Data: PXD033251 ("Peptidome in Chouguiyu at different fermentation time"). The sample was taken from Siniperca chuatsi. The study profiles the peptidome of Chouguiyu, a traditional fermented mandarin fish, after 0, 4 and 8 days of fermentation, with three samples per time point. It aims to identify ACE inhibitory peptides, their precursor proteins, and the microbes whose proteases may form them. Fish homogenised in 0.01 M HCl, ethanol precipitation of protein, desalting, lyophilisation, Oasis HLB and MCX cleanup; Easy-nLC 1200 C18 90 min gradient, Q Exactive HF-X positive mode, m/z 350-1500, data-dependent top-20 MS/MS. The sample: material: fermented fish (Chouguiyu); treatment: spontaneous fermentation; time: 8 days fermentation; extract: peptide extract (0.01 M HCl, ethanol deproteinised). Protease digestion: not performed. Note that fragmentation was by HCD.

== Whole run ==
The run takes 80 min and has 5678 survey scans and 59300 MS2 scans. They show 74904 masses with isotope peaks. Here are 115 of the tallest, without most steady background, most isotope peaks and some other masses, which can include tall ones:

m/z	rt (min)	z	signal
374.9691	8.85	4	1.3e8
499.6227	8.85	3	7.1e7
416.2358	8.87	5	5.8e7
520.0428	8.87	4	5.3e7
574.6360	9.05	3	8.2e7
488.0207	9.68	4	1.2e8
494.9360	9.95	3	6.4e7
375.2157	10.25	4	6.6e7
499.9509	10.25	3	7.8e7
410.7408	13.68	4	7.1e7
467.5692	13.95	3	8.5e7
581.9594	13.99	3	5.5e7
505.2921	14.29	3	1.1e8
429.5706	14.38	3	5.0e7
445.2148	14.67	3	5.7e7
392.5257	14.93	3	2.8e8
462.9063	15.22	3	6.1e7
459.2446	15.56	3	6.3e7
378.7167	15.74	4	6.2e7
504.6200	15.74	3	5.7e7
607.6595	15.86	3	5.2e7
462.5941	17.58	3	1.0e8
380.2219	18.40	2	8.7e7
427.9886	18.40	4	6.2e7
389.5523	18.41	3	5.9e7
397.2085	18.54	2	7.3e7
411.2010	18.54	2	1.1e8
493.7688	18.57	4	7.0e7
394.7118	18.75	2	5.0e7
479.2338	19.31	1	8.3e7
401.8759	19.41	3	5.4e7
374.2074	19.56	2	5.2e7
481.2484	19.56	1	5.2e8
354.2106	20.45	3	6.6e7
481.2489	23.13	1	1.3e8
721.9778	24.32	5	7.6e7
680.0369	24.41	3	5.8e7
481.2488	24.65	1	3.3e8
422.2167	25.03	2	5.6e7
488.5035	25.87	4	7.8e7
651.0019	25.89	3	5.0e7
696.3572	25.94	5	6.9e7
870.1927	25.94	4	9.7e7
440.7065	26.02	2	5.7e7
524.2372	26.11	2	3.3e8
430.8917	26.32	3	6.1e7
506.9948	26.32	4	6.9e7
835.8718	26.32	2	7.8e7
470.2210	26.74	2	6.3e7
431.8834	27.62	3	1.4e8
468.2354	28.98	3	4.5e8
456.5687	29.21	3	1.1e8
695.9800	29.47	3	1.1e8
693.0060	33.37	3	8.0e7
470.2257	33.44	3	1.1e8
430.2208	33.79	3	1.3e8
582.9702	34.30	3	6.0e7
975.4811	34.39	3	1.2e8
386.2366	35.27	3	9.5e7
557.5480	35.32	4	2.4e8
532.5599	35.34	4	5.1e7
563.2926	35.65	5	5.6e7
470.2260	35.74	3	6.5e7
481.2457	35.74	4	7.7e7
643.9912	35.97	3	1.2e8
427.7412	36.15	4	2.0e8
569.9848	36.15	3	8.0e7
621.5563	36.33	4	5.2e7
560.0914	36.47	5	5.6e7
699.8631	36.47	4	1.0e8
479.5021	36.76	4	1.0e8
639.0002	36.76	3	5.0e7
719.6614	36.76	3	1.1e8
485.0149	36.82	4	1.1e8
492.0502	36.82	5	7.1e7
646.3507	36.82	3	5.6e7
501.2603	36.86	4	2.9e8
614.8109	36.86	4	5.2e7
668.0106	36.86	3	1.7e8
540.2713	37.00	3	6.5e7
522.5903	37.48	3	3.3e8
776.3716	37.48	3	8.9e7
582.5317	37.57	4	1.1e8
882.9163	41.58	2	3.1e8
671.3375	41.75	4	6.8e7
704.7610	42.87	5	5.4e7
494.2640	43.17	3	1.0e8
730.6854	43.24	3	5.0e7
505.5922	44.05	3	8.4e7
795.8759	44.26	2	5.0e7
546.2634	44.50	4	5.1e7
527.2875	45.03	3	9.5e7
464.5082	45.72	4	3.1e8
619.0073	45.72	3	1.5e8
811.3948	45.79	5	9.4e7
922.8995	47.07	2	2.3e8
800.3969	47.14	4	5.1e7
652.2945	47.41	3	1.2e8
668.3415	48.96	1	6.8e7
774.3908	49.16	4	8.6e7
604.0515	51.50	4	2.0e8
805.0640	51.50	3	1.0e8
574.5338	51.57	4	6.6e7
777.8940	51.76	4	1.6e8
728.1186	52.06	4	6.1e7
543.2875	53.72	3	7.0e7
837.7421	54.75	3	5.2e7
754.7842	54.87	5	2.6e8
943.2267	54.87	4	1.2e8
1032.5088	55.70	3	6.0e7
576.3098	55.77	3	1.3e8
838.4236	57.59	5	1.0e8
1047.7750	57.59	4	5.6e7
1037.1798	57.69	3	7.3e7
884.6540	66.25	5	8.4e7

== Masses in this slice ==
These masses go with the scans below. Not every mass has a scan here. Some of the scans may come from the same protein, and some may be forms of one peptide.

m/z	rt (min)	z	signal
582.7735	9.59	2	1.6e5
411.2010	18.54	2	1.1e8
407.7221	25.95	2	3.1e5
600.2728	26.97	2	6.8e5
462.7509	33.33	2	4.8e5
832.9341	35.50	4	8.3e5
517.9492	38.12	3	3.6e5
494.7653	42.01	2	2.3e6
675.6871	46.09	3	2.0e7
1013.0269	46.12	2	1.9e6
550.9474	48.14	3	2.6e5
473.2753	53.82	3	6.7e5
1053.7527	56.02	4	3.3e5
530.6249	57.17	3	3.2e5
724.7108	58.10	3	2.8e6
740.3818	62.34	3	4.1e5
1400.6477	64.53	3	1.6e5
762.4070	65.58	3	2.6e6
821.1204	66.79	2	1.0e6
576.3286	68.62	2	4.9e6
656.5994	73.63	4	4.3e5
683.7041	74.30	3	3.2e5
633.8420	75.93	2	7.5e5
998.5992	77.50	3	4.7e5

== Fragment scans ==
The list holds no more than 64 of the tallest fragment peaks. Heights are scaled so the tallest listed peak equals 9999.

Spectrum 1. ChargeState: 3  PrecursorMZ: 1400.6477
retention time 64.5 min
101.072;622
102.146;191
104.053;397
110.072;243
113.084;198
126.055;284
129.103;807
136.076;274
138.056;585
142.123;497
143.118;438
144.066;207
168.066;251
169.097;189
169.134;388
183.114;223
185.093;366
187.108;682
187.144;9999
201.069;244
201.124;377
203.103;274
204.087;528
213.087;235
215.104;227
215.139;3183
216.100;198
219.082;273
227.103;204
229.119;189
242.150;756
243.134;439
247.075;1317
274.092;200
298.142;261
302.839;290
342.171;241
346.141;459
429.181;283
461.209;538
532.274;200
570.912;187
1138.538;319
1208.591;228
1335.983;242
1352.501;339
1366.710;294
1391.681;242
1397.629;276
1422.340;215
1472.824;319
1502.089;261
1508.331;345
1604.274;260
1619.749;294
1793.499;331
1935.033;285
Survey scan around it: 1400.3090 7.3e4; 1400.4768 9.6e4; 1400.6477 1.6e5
Proposed sequence: unassigned

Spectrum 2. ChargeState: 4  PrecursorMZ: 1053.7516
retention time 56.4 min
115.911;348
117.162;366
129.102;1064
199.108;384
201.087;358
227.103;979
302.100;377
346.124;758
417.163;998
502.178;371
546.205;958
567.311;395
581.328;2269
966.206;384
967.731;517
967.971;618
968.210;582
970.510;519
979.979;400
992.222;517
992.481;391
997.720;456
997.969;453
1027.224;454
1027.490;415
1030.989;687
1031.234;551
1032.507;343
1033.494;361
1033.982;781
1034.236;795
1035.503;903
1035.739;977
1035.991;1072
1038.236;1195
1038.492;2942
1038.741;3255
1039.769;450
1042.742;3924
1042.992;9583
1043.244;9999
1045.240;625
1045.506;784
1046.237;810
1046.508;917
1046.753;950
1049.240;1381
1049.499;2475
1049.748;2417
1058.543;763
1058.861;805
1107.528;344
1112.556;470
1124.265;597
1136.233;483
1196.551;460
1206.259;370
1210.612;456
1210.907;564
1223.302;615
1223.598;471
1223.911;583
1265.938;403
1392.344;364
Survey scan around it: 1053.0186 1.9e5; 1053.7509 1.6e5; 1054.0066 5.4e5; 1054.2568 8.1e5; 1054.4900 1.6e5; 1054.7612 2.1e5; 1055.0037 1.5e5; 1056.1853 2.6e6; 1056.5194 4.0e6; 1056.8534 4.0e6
Proposed sequence: no reliable match

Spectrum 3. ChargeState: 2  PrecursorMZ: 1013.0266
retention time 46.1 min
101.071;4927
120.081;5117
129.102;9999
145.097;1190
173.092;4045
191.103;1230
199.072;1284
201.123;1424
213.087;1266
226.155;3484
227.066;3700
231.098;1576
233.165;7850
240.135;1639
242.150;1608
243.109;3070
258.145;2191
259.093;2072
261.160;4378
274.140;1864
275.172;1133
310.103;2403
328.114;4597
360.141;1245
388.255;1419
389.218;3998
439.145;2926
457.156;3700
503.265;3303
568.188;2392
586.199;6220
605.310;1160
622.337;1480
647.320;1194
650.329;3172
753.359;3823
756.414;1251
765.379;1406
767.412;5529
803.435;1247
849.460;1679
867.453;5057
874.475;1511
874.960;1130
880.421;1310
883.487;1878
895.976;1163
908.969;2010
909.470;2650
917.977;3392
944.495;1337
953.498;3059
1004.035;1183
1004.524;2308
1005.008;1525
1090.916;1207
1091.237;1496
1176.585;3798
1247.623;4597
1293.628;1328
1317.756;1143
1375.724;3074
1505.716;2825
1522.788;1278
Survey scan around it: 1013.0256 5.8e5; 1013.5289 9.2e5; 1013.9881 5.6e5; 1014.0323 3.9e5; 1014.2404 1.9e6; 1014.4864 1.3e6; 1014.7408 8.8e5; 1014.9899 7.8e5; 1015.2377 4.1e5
Proposed sequence: FLQNFKAGARALTDAETAT
ID confidence: confident
Could also be: n/a
Identified fragments:
ion	m/z
immonium Q	101.071
immonium F	120.081
y2-H2O	173.092
y2	191.103
internal-ET-H2O	213.087
internal-ET	231.098
a2	233.165
internal-LQ	242.150
internal-QN	243.109
b2	261.160
y3-H2O	274.140
b3	389.218
b4	503.265
a5	622.337
b5	650.329
b14^2	767.412
b7	849.460
b16^2	867.453
b17-H2O^2	908.969
b17-NH3^2	909.470
b17^2	917.977
b18-H2O^2	944.495
b18^2	953.498
y12	1176.585
y13	1247.623
y14	1375.724
y15	1522.788

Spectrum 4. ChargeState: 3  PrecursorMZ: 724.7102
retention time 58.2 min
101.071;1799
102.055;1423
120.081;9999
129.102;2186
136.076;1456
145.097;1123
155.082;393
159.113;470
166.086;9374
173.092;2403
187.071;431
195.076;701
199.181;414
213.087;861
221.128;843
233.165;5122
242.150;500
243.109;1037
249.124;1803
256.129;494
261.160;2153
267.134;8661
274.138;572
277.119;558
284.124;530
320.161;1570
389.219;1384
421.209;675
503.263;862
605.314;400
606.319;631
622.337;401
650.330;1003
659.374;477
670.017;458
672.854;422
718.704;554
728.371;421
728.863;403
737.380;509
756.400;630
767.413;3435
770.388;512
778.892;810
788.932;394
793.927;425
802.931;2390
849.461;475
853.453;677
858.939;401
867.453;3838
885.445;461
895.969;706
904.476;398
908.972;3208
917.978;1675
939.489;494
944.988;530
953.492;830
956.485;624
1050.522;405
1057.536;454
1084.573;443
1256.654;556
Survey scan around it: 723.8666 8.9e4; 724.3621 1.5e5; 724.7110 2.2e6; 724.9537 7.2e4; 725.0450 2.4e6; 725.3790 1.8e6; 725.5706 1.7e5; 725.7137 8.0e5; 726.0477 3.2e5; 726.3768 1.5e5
Relative to scan 3, this peptide measures about 147.07 Da heavier. Shared peaks include that scan's b3, b4, b5, b7, b14^2, b16^2, b17^2 and b18^2.
Proposed sequence: FLQNFKAGARALTDAETATF
ID confidence: confident
Could also be: n/a
Identified fragments:
ion	m/z
immonium Q	101.071
immonium E	102.055
immonium F	120.081
internal-TA-CO	145.097
internal-TA-H2O	155.082
y1	166.086
internal-TA	173.092
internal-DA	187.071
a2	233.165
internal-LQ	242.150
internal-QN	243.109
y2-H2O	249.124
internal-TAT-H2O	256.129
b2	261.160
y2	267.134
internal-TAT	274.138
y3-H2O	320.161
b3	389.219
y4-H2O	421.209
b4	503.263
a5	622.337
b5	650.330
b12^2	659.374
precursor-H2O^3	718.704
b14^2	767.413
b15-H2O^2	793.927
b15^2	802.931
b7	849.461
b16-NH3^2	858.939
b16^2	867.453
b17-H2O^2	908.972
b17^2	917.978
b18-NH3^2	944.988
b18^2	953.492
y18^2	956.485

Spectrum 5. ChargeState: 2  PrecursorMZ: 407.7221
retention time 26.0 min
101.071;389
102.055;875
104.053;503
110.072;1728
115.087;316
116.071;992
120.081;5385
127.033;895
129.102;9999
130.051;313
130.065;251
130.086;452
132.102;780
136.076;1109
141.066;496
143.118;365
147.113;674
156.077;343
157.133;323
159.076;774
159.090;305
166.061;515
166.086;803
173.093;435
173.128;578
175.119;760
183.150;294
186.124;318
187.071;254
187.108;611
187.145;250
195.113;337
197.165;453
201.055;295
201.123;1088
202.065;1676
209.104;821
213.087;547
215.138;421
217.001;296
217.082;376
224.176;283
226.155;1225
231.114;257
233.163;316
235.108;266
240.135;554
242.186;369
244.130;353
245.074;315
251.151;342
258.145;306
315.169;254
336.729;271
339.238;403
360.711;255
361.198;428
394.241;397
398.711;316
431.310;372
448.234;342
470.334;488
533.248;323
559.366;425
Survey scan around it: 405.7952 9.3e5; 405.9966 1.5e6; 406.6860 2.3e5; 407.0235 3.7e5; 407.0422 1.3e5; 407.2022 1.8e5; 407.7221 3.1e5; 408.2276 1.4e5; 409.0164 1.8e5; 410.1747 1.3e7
Proposed sequence: no reliable match

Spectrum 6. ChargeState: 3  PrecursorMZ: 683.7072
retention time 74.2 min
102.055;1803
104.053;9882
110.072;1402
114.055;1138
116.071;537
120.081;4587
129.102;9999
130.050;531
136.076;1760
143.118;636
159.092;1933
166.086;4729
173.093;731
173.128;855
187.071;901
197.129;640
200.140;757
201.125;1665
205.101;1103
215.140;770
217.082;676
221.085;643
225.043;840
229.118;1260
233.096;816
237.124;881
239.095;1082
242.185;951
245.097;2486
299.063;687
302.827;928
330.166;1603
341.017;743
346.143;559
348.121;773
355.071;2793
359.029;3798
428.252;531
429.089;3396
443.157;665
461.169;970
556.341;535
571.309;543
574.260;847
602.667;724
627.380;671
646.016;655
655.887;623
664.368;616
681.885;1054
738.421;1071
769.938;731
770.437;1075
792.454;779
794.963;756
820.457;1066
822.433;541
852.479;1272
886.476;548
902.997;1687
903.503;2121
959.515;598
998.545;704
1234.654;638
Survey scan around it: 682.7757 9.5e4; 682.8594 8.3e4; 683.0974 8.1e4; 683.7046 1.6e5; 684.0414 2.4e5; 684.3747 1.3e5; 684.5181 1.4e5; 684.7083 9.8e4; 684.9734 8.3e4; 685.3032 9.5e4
Proposed sequence: (+42.01)-AMTDLLKAEEIKKALDAF
ID confidence: confident
Could also be: n/a
Identified fragments:
ion	m/z
immonium E	102.055
immonium M	104.053
b1	114.055
immonium F	120.081
y1	166.086
y2	237.124
b2	245.097
internal-TDL	330.166
b3	346.143
internal-MTD	348.121
internal-KALD	428.252
b4-H2O	443.157
b4	461.169
b5	574.260
y17^3	646.016
y6	664.368
y12^2	681.885
y13^2	738.421
y7	792.454
y14^2	794.963
y15^2	852.479
b8	886.476
y16^2	902.997
y16^2 iso1	903.503
y17-H2O^2	959.515
y11	1234.654

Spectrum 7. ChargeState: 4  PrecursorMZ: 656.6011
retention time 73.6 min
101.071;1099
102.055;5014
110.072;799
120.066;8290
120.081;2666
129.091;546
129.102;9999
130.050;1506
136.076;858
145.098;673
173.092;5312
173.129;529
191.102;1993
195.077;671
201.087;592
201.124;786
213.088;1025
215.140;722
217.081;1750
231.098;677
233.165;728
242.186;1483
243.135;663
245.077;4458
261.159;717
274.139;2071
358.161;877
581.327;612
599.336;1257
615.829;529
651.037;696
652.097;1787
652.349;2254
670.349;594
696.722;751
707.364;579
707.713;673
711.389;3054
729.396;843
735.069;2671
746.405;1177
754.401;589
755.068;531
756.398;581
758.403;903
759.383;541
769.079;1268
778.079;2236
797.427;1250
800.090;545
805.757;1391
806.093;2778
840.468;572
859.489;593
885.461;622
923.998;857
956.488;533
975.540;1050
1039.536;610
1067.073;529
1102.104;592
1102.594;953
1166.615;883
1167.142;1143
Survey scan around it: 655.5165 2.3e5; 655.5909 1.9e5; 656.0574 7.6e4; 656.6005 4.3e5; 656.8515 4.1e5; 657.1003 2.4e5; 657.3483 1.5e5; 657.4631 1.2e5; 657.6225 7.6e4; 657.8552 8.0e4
Relative to scan 3, this peptide measures about 598.34 Da heavier. Shared peaks include that scan's y2. Moved by the same mass, divided by the ion's charge: that scan's b2 to 859.489 (b7 here), b16^2 to 1166.615 (b21^2 here).
Proposed sequence: DELKLFLQNFKAGARALTDAETAT
ID confidence: probable
Could also be: n/a
Identified fragments:
ion	m/z
immonium Q	101.071
y1-H2O	102.055
y1	120.066
immonium F	120.081
y2-H2O	173.092
y2	191.102
internal-AE	201.087
internal-ET-H2O	213.088
internal-LT	215.140
a2	217.081
internal-ET	231.098
internal-LF-CO	233.165
internal-LK	242.186
internal-EL	243.135
b2	245.077
internal-LF	261.159
y3-H2O	274.139
b3	358.161
b5-H2O	581.327
b5	599.336
b10-H2O^2	615.829
precursor-H2O^4	652.097
precursor-NH3^4	652.349
b19^3	711.389
b20^3	735.069
b6	746.405
b21^3	778.079
b7	859.489
b20^2	1102.104
b21^2	1166.615

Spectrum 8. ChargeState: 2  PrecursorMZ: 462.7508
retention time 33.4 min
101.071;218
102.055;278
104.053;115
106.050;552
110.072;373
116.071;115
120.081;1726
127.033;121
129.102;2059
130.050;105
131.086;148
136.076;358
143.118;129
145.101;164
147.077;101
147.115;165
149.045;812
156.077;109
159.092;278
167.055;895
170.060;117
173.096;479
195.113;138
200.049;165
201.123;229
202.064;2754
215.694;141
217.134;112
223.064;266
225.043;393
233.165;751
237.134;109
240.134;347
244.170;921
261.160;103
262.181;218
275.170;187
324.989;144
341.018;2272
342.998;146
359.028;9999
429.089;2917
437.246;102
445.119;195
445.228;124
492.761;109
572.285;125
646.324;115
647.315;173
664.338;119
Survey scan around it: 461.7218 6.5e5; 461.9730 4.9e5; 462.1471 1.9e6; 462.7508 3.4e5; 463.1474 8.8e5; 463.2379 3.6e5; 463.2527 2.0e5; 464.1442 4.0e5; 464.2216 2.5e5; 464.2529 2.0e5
Proposed sequence: FLQNFKAG
ID confidence: possible
Could also be: n/a
Identified fragments:
ion	m/z
immonium Q	101.071
immonium F	120.081
y2	147.077
a2	233.165
b2	261.160
y3	275.170
y6-NH3	647.315
y6	664.338

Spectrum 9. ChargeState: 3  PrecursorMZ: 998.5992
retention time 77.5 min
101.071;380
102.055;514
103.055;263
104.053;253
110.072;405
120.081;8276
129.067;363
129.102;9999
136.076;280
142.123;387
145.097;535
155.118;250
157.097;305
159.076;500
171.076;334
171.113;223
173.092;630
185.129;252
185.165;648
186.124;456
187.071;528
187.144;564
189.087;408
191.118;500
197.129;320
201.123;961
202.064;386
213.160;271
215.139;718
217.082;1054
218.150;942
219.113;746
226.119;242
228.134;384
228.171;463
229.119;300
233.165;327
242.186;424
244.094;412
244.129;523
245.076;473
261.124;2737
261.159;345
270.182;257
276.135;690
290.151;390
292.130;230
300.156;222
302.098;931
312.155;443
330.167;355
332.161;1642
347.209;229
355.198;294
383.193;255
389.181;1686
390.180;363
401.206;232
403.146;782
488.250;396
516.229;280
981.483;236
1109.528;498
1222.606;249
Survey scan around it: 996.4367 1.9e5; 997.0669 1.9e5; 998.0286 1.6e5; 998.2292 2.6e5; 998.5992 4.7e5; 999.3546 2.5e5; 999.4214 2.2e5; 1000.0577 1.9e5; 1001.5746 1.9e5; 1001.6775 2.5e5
Proposed sequence: not identified

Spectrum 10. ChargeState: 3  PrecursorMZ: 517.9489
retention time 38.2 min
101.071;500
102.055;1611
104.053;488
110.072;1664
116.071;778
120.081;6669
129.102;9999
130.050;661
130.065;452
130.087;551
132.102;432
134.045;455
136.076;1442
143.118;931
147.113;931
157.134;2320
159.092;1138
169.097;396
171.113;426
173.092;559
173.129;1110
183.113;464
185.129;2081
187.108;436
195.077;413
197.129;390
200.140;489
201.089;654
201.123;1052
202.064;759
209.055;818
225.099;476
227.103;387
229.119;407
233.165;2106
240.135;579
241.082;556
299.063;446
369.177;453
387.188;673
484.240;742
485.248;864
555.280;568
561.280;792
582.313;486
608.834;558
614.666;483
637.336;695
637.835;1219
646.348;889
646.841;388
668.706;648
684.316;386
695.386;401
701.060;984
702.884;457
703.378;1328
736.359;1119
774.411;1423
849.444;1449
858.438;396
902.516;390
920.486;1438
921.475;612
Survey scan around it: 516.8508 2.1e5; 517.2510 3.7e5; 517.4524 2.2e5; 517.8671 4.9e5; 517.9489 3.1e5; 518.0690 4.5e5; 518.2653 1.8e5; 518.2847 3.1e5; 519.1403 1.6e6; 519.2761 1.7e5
Proposed sequence: FLQNFKAGARALTD
ID confidence: confident
Could also be: n/a
Identified fragments:
ion	m/z
immonium Q	101.071
immonium F	120.081
y1	134.045
a2	233.165
b4-H2O	485.248
y11^2	582.313
y12-H2O^2	637.336
y12-NH3^2	637.835
y6	646.348
y13^2	702.884
y7	703.378
y8	774.411

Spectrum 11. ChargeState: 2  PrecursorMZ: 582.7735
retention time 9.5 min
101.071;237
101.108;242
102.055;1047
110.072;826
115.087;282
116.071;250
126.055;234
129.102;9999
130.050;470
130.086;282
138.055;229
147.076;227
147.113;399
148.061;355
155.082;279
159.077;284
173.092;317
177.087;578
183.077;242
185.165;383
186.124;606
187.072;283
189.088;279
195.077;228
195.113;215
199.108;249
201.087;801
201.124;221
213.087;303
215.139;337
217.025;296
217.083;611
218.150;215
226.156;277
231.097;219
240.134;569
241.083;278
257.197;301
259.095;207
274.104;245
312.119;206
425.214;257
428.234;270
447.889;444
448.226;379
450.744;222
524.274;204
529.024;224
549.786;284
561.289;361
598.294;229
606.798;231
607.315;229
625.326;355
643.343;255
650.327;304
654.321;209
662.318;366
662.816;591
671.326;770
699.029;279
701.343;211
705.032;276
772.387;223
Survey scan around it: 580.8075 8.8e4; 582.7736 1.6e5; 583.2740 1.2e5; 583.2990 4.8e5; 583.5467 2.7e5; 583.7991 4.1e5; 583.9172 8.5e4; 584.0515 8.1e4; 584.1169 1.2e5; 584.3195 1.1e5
Proposed sequence: unknown

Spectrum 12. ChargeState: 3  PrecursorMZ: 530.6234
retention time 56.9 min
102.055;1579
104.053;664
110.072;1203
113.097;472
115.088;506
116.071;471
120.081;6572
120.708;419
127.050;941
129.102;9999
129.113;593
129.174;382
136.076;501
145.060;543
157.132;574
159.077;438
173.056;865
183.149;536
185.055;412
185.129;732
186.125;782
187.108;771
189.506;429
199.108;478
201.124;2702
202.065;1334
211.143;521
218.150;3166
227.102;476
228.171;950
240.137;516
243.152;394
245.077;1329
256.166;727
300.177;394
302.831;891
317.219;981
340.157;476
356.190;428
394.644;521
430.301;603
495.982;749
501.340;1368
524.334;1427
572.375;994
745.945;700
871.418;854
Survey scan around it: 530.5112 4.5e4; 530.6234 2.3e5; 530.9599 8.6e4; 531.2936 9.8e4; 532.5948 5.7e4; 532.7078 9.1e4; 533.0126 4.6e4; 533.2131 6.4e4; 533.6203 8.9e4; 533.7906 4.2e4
Proposed sequence: GDGKIGVDEFAALVKA
ID confidence: probable
Could also be: n/a
Identified fragments:
ion	m/z
immonium E	102.055
immonium F	120.081
a2	145.060
b2	173.056
y2-NH3	201.124
y2	218.150
internal-AAL	256.166
y3	317.219
b4-H2O	340.157
y4	430.301
y5	501.340
y6	572.375
b9	871.418

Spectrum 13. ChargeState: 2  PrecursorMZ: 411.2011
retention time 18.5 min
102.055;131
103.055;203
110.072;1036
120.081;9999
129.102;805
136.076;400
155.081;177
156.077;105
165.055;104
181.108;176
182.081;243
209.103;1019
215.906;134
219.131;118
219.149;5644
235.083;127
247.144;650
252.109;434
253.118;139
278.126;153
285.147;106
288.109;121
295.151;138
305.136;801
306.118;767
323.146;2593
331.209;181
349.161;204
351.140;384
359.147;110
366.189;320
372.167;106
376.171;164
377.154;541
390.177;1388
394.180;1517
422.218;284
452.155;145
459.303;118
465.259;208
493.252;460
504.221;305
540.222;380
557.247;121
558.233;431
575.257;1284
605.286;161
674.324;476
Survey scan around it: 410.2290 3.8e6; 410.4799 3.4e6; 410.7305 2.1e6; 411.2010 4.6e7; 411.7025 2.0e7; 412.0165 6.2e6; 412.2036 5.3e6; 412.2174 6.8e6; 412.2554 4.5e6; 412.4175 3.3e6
Proposed sequence: FVAWGGGAG
ID confidence: possible
Could also be: n/a
Identified fragments:
ion	m/z
immonium F	120.081
a2	219.149
b2	247.144
internal-AWGG	372.167
y6	504.221
y7	575.257
y8	674.324

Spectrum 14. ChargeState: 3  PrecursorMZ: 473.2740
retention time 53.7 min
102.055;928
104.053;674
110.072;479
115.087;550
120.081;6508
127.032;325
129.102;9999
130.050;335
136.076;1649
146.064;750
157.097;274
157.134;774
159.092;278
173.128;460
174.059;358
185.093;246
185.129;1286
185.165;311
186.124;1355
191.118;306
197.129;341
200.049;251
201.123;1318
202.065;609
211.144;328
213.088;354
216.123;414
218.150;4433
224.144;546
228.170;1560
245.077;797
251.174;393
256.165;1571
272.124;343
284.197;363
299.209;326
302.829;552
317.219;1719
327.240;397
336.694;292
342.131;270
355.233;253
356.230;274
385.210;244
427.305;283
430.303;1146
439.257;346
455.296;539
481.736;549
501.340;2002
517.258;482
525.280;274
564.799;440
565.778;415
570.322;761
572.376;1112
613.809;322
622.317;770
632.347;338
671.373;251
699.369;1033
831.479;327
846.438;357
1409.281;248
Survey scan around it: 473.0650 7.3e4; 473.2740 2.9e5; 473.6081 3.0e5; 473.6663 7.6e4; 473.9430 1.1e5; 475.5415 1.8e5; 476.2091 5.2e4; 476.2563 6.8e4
Against scan 12, the neutral mass is about 172.05 Da lighter. The peaks in common include scan 12's y2, y3, y4, y5 and y6. Moved by the same mass: that scan's b9 to 699.369 (b7 here).
Proposed sequence: GKIGVDEFAALVKA
ID confidence: confident
Could also be: n/a
Identified fragments:
ion	m/z
immonium E	102.055
immonium F	120.081
internal-GV-CO	129.102
internal-GV	157.097
internal-AL-CO	157.134
internal-AL	185.129
b2	186.124
y2-NH3	201.123
y2	218.150
internal-VK	228.170
internal-DE	245.077
y5^2	251.174
internal-AAL	256.165
internal-GVD	272.124
internal-ALV	284.197
b3	299.209
y3	317.219
internal-AALV	355.233
b4	356.230
internal-IGVD	385.210
a5	427.305
y4	430.303
b5	455.296
y5	501.340
b6	570.322
y6	572.376
a7	671.373
b7	699.369
b8	846.438

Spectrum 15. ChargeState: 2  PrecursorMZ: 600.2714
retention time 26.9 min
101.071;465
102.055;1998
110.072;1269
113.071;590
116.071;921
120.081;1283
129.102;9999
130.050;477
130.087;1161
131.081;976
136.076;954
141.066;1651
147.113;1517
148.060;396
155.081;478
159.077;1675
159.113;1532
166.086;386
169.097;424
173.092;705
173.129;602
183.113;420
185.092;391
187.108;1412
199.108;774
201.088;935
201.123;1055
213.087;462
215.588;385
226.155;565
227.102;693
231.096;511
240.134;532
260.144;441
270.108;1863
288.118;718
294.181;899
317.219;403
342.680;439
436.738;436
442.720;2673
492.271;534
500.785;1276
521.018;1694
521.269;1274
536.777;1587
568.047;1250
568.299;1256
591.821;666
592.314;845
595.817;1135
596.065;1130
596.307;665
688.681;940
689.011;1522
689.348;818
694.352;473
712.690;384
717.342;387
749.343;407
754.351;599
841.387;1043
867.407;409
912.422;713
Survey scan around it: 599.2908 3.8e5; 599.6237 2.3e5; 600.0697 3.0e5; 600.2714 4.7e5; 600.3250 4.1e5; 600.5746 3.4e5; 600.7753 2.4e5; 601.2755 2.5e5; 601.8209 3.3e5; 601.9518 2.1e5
Proposed sequence: GTEASGTGNMKF
ID confidence: confident
Could also be: n/a
Identified fragments:
ion	m/z
immonium E	102.055
immonium F	120.081
a2	131.081
b2-H2O	141.066
b2	159.077
y1	166.086
b3-H2O	270.108
b3	288.118
y2	294.181
y7	754.351
y8	841.387
y9	912.422

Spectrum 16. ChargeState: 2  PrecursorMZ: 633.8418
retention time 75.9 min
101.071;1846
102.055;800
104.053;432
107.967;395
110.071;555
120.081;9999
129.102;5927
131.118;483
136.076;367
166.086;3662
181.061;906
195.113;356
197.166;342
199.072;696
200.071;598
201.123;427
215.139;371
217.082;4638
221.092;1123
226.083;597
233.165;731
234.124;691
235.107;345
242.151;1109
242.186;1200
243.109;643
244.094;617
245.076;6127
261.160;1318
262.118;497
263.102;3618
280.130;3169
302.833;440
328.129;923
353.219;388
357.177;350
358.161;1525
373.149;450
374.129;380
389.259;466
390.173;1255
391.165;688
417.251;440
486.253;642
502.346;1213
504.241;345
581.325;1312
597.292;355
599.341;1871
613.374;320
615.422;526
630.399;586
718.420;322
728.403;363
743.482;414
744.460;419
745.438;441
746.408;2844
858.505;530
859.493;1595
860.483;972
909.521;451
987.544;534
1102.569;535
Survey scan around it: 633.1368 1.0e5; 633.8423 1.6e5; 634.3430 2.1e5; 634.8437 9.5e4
Compared with scan 7, this peptide measures about 1356.71 Da lighter. Recurring here: scan 7's b2, b3, b5, b6 and b7.
Proposed sequence: DELKLFLQNF
ID confidence: confident
Could also be: n/a
Identified fragments:
ion	m/z
immonium Q	101.071
immonium E	102.055
immonium F	120.081
y1	166.086
a2	217.082
internal-LF-CO	233.165
internal-LQ	242.151
internal-LK	242.186
internal-QN	243.109
b2	245.076
internal-LF	261.160
y2-H2O	262.118
y2-NH3	263.102
y2	280.130
b3	358.161
y3-NH3	391.165
b4	486.253
y4-NH3	504.241
b5-H2O	581.325
b5	599.341
b6-H2O	728.403
b6	746.408
b7	859.493
y7	909.521
b8	987.544

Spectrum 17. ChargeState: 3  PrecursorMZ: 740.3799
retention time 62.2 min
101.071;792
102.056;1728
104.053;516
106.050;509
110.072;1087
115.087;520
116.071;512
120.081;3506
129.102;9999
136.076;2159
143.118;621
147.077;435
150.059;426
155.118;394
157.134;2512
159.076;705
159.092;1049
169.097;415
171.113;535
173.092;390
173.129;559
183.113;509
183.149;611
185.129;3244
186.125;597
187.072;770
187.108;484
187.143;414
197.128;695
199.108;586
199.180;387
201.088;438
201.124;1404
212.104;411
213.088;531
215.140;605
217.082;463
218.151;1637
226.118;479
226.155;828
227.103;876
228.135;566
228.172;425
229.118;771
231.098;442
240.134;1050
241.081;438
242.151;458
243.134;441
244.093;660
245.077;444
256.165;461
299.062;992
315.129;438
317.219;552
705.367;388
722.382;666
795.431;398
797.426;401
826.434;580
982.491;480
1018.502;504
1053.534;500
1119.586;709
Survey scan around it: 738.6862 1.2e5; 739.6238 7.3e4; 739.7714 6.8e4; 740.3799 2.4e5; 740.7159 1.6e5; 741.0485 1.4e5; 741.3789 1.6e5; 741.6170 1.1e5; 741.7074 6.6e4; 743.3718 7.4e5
Proposed sequence: LAAGDSDGDGKIGVDEFAALVKA
ID confidence: probable
Could also be: n/a
Identified fragments:
ion	m/z
immonium E	102.056
immonium F	120.081
a2	157.134
b2	185.129
y2-NH3	201.124
y2	218.151
a3	228.172
internal-AGD	244.093
b3	256.165
internal-AAGD	315.129
y3	317.219
y16^2	795.431
y20^2	982.491
y22^2	1053.534

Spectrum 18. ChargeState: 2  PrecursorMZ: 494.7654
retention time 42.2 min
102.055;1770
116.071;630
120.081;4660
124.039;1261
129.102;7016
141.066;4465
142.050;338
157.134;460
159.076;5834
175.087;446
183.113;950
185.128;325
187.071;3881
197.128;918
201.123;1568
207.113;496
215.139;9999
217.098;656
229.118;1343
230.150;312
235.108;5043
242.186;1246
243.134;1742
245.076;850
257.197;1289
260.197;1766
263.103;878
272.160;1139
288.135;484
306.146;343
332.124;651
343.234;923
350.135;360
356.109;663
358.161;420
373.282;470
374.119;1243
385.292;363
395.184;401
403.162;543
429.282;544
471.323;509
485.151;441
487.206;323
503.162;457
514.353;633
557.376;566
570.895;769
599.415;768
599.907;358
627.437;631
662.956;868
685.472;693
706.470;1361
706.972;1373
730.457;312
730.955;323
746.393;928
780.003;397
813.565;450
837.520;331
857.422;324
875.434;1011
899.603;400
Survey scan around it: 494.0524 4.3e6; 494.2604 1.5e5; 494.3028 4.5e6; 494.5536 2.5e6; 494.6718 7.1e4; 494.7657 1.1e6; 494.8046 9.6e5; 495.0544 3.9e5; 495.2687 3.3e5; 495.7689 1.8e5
Proposed sequence: IEEDELKL
ID confidence: confident
Could also be: n/a
Identified fragments:
ion	m/z
immonium E	102.055
a2	215.139
y2-H2O	242.186
b2	243.134
y2	260.197
y3	373.282
b4	487.206
y6	746.393
b7	857.422
y7	875.434

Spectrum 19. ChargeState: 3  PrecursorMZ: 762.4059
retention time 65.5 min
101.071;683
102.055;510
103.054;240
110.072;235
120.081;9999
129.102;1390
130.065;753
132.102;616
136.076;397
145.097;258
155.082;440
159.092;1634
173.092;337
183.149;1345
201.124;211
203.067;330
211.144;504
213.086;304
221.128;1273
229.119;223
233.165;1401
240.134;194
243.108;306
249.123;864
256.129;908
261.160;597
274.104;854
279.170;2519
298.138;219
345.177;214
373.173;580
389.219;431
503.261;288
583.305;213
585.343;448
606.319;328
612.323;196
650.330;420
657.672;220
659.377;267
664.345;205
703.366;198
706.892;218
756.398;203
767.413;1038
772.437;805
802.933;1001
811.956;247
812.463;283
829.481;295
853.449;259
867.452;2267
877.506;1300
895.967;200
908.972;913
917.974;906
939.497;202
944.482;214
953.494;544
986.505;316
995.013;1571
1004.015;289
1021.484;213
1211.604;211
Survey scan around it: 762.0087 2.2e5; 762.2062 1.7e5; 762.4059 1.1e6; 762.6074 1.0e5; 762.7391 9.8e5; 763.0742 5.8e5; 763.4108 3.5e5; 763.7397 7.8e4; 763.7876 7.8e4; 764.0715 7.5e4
Against scan 4, this peptide measures about 113.09 Da heavier. The peaks in common include scan 4's b4, b5, b12^2, b14^2, b15^2, b16^2, b17^2 and b18^2. Moved by the same mass: that scan's y1 to 279.170 (y2 here).
Proposed sequence: FLQNFKAGARALTDAETATFL
ID confidence: confident
Could also be: n/a
Identified fragments:
ion	m/z
immonium Q	101.071
immonium E	102.055
immonium F	120.081
y1	132.102
internal-TA-CO	145.097
internal-TA-H2O	155.082
internal-TA	173.092
internal-TF-CO	221.128
a2	233.165
internal-QN	243.108
internal-TF	249.123
b2	261.160
y2	279.170
internal-AETA	373.173
b3	389.219
b4	503.261
b5	650.330
b12^2	659.377
precursor-H2O^3	756.398
b14^2	767.413
b15^2	802.933
b16^2	867.452
b17-H2O^2	908.972
b17^2	917.974
b18-H2O^2	944.482
b18^2	953.494
b19-H2O^2	995.013
b19^2	1004.015

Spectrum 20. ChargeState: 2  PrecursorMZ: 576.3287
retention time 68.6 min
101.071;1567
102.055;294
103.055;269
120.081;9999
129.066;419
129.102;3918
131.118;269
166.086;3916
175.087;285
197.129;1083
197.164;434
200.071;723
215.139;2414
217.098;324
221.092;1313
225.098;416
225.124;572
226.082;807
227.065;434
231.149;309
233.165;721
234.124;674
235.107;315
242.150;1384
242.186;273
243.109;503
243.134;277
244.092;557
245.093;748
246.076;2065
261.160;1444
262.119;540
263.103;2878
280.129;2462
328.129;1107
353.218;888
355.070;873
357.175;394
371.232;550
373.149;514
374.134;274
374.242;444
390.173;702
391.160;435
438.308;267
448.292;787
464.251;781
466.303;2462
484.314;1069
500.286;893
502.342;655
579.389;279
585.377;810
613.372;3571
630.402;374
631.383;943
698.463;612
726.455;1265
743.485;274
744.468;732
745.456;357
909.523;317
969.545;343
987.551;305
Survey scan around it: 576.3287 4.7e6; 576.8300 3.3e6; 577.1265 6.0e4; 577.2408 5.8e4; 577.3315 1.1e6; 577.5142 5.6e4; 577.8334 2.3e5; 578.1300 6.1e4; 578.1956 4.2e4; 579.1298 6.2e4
Relative to scan 16, the neutral mass is about 115.03 Da lighter. Recurring here: that scan's y1, y2 and y7. Shifted by that mass: scan 16's b3 to 243.134 (b2 here), b4 to 371.232 (b3 here), b5 to 484.314 (b4 here), b6 to 631.383 (b5 here), b7 to 744.468 (b6 here).
Proposed sequence: ELKLFLQNF
ID confidence: confident
Could also be: n/a
Identified fragments:
ion	m/z
immonium Q	101.071
a1	102.055
immonium F	120.081
y1	166.086
a2	215.139
b2-H2O	225.124
internal-LF-CO	233.165
internal-LQ	242.150
internal-LK	242.186
internal-QN	243.109
b2	243.134
internal-LF	261.160
y2-H2O	262.119
y2-NH3	263.103
y2	280.129
b3-H2O	353.218
b3	371.232
internal-LFL	374.242
y3-NH3	391.160
b4-H2O	466.303
b4	484.314
internal-LKLF	502.342
b5-H2O	613.372
b5	631.383
b6-H2O	726.455
b6	744.468
y7	909.523
b8-NH3	969.545

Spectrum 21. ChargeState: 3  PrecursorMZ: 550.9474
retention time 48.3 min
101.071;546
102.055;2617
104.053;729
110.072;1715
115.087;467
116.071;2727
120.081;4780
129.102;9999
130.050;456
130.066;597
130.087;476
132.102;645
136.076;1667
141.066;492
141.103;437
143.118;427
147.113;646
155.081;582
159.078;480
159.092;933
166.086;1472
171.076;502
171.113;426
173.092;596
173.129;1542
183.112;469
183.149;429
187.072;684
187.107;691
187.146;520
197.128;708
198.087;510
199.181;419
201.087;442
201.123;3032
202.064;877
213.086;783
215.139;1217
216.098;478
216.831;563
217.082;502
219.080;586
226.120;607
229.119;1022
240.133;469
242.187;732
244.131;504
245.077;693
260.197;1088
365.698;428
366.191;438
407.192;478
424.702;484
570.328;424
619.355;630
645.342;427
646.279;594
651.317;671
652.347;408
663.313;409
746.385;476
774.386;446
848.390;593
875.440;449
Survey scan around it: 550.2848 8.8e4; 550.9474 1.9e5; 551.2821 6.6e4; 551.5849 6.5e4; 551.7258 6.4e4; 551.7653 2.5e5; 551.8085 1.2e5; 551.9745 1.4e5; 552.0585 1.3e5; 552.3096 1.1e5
Proposed sequence: QDKSGFIEEDELKL
ID confidence: probable
Could also be: n/a
Identified fragments:
ion	m/z
a1	101.071
immonium E	102.055
immonium F	120.081
y1	132.102
y3^2	187.146
a2	216.098
y2-H2O	242.187
y2	260.197
b6-NH3	646.279
b6	663.313
y7	875.440

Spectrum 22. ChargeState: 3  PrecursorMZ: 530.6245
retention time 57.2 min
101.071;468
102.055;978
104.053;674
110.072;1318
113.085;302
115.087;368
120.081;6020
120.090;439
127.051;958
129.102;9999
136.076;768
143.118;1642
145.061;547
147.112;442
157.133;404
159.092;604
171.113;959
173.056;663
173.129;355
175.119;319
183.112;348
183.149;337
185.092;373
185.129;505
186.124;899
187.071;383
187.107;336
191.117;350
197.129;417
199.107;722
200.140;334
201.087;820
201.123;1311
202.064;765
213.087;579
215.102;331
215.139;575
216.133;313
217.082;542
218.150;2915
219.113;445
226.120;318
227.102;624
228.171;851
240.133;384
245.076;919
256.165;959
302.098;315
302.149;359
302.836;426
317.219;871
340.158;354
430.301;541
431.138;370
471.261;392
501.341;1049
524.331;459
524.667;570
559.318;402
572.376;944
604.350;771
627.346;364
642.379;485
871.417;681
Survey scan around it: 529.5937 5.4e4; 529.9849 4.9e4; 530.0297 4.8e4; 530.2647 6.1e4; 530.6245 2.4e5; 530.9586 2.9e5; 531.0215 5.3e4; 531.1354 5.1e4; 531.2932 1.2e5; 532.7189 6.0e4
The same precursor as scan 12 and at about the same time. Shared peaks include that scan's b2, b9, y2, y3, y4, y5 and y6.
Proposed sequence: GDGKIGVDEFAALVKA
ID confidence: confident
Could also be: n/a
Identified fragments:
ion	m/z
immonium E	102.055
immonium F	120.081
a2	145.061
b2	173.056
y2-H2O	200.140
y2-NH3	201.123
y2	218.150
internal-AAL	256.165
y3	317.219
b4-H2O	340.158
y4	430.301
b5	471.261
y5	501.341
y6	572.376
b7	627.346
b9	871.417

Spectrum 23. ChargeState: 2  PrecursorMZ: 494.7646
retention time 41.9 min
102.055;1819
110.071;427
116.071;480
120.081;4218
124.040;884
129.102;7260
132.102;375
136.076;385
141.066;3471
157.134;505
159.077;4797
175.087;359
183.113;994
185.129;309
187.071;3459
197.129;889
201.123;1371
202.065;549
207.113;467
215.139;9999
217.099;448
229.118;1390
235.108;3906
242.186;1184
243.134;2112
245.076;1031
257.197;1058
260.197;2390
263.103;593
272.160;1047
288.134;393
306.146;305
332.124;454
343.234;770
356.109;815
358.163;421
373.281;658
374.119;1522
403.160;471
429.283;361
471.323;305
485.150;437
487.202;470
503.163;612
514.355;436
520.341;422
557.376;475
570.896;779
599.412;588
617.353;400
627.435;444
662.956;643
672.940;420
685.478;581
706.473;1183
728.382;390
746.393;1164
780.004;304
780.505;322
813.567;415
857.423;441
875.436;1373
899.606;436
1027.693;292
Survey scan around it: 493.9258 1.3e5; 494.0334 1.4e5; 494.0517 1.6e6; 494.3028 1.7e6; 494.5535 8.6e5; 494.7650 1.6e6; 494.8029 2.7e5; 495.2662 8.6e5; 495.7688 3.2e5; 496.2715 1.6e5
The same precursor as scan 18 and at about the same time. Recurring here: scan 18's b2, b4, b7, y2, y3, y6 and y7.
Proposed sequence: IEEDELKL
ID confidence: confident
Could also be: n/a
Identified fragments:
ion	m/z
immonium E	102.055
y1	132.102
a2	215.139
y2-H2O	242.186
b2	243.134
y2	260.197
internal-EED-H2O	356.109
internal-DEL	358.163
y3	373.281
internal-EED	374.119
b4	487.202
internal-EEDE	503.163
y5	617.353
y6-H2O	728.382
y6	746.393
b7	857.423
y7	875.436

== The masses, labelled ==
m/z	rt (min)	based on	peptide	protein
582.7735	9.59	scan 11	unknown	-
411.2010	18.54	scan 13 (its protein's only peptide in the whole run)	FVAWGGGAG (uncertain)	Protease 1 (P15636) of Achromobacter lyticus, a contaminant, if the peptide is right (rests on one peptide)
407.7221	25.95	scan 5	unknown	-
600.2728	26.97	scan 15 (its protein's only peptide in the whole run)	GTEASGTGNMKF	PYGM of Oryctolagus cuniculus, a contaminant (rests on one peptide)
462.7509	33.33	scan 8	FLQNFKAG (only a guess)	Parvalbumin (D2KQG1), if the peptide is right
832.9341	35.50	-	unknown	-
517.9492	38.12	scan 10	FLQNFKAGARALTD	Parvalbumin (D2KQG1)
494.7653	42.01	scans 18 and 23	IEEDELKL	Parvalbumin (D2KQG1)
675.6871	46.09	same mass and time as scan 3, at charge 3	FLQNFKAGARALTDAETAT	Parvalbumin (D2KQG1)
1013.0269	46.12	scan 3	FLQNFKAGARALTDAETAT	Parvalbumin (D2KQG1)
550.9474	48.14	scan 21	QDKSGFIEEDELKL	Parvalbumin (D2KQG1)
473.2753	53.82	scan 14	GKIGVDEFAALVKA	a variant or close relative of Parvalbumin (D2KQG1)
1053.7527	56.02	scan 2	unknown	-
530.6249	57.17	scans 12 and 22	GDGKIGVDEFAALVKA	a variant or close relative of Parvalbumin (D2KQG1)
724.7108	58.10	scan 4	FLQNFKAGARALTDAETATF	Parvalbumin (D2KQG1)
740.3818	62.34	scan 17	LAAGDSDGDGKIGVDEFAALVKA	a variant or close relative of Parvalbumin (D2KQG1)
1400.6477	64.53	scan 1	unknown	-
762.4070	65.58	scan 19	FLQNFKAGARALTDAETATFL	Parvalbumin (D2KQG1)
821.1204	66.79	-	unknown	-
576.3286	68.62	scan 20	ELKLFLQNF	Parvalbumin (D2KQG1)
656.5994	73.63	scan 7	DELKLFLQNFKAGARALTDAETAT	Parvalbumin (D2KQG1)
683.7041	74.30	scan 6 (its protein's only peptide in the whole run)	(+42.01)-AMTDLLKAEEIKKALDAF	PVALB1 (rests on one peptide)
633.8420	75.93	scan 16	DELKLFLQNF	Parvalbumin (D2KQG1)
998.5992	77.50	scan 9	unknown	-

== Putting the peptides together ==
- Scans 3, 4, 7, 10, 12, 14, 16, 17, 18, 19, 20, 21, 22 and 23: 12 peptides of Parvalbumin (D2KQG1, Siniperca chuatsi) or of its close relatives. Scan 8 may belong here too.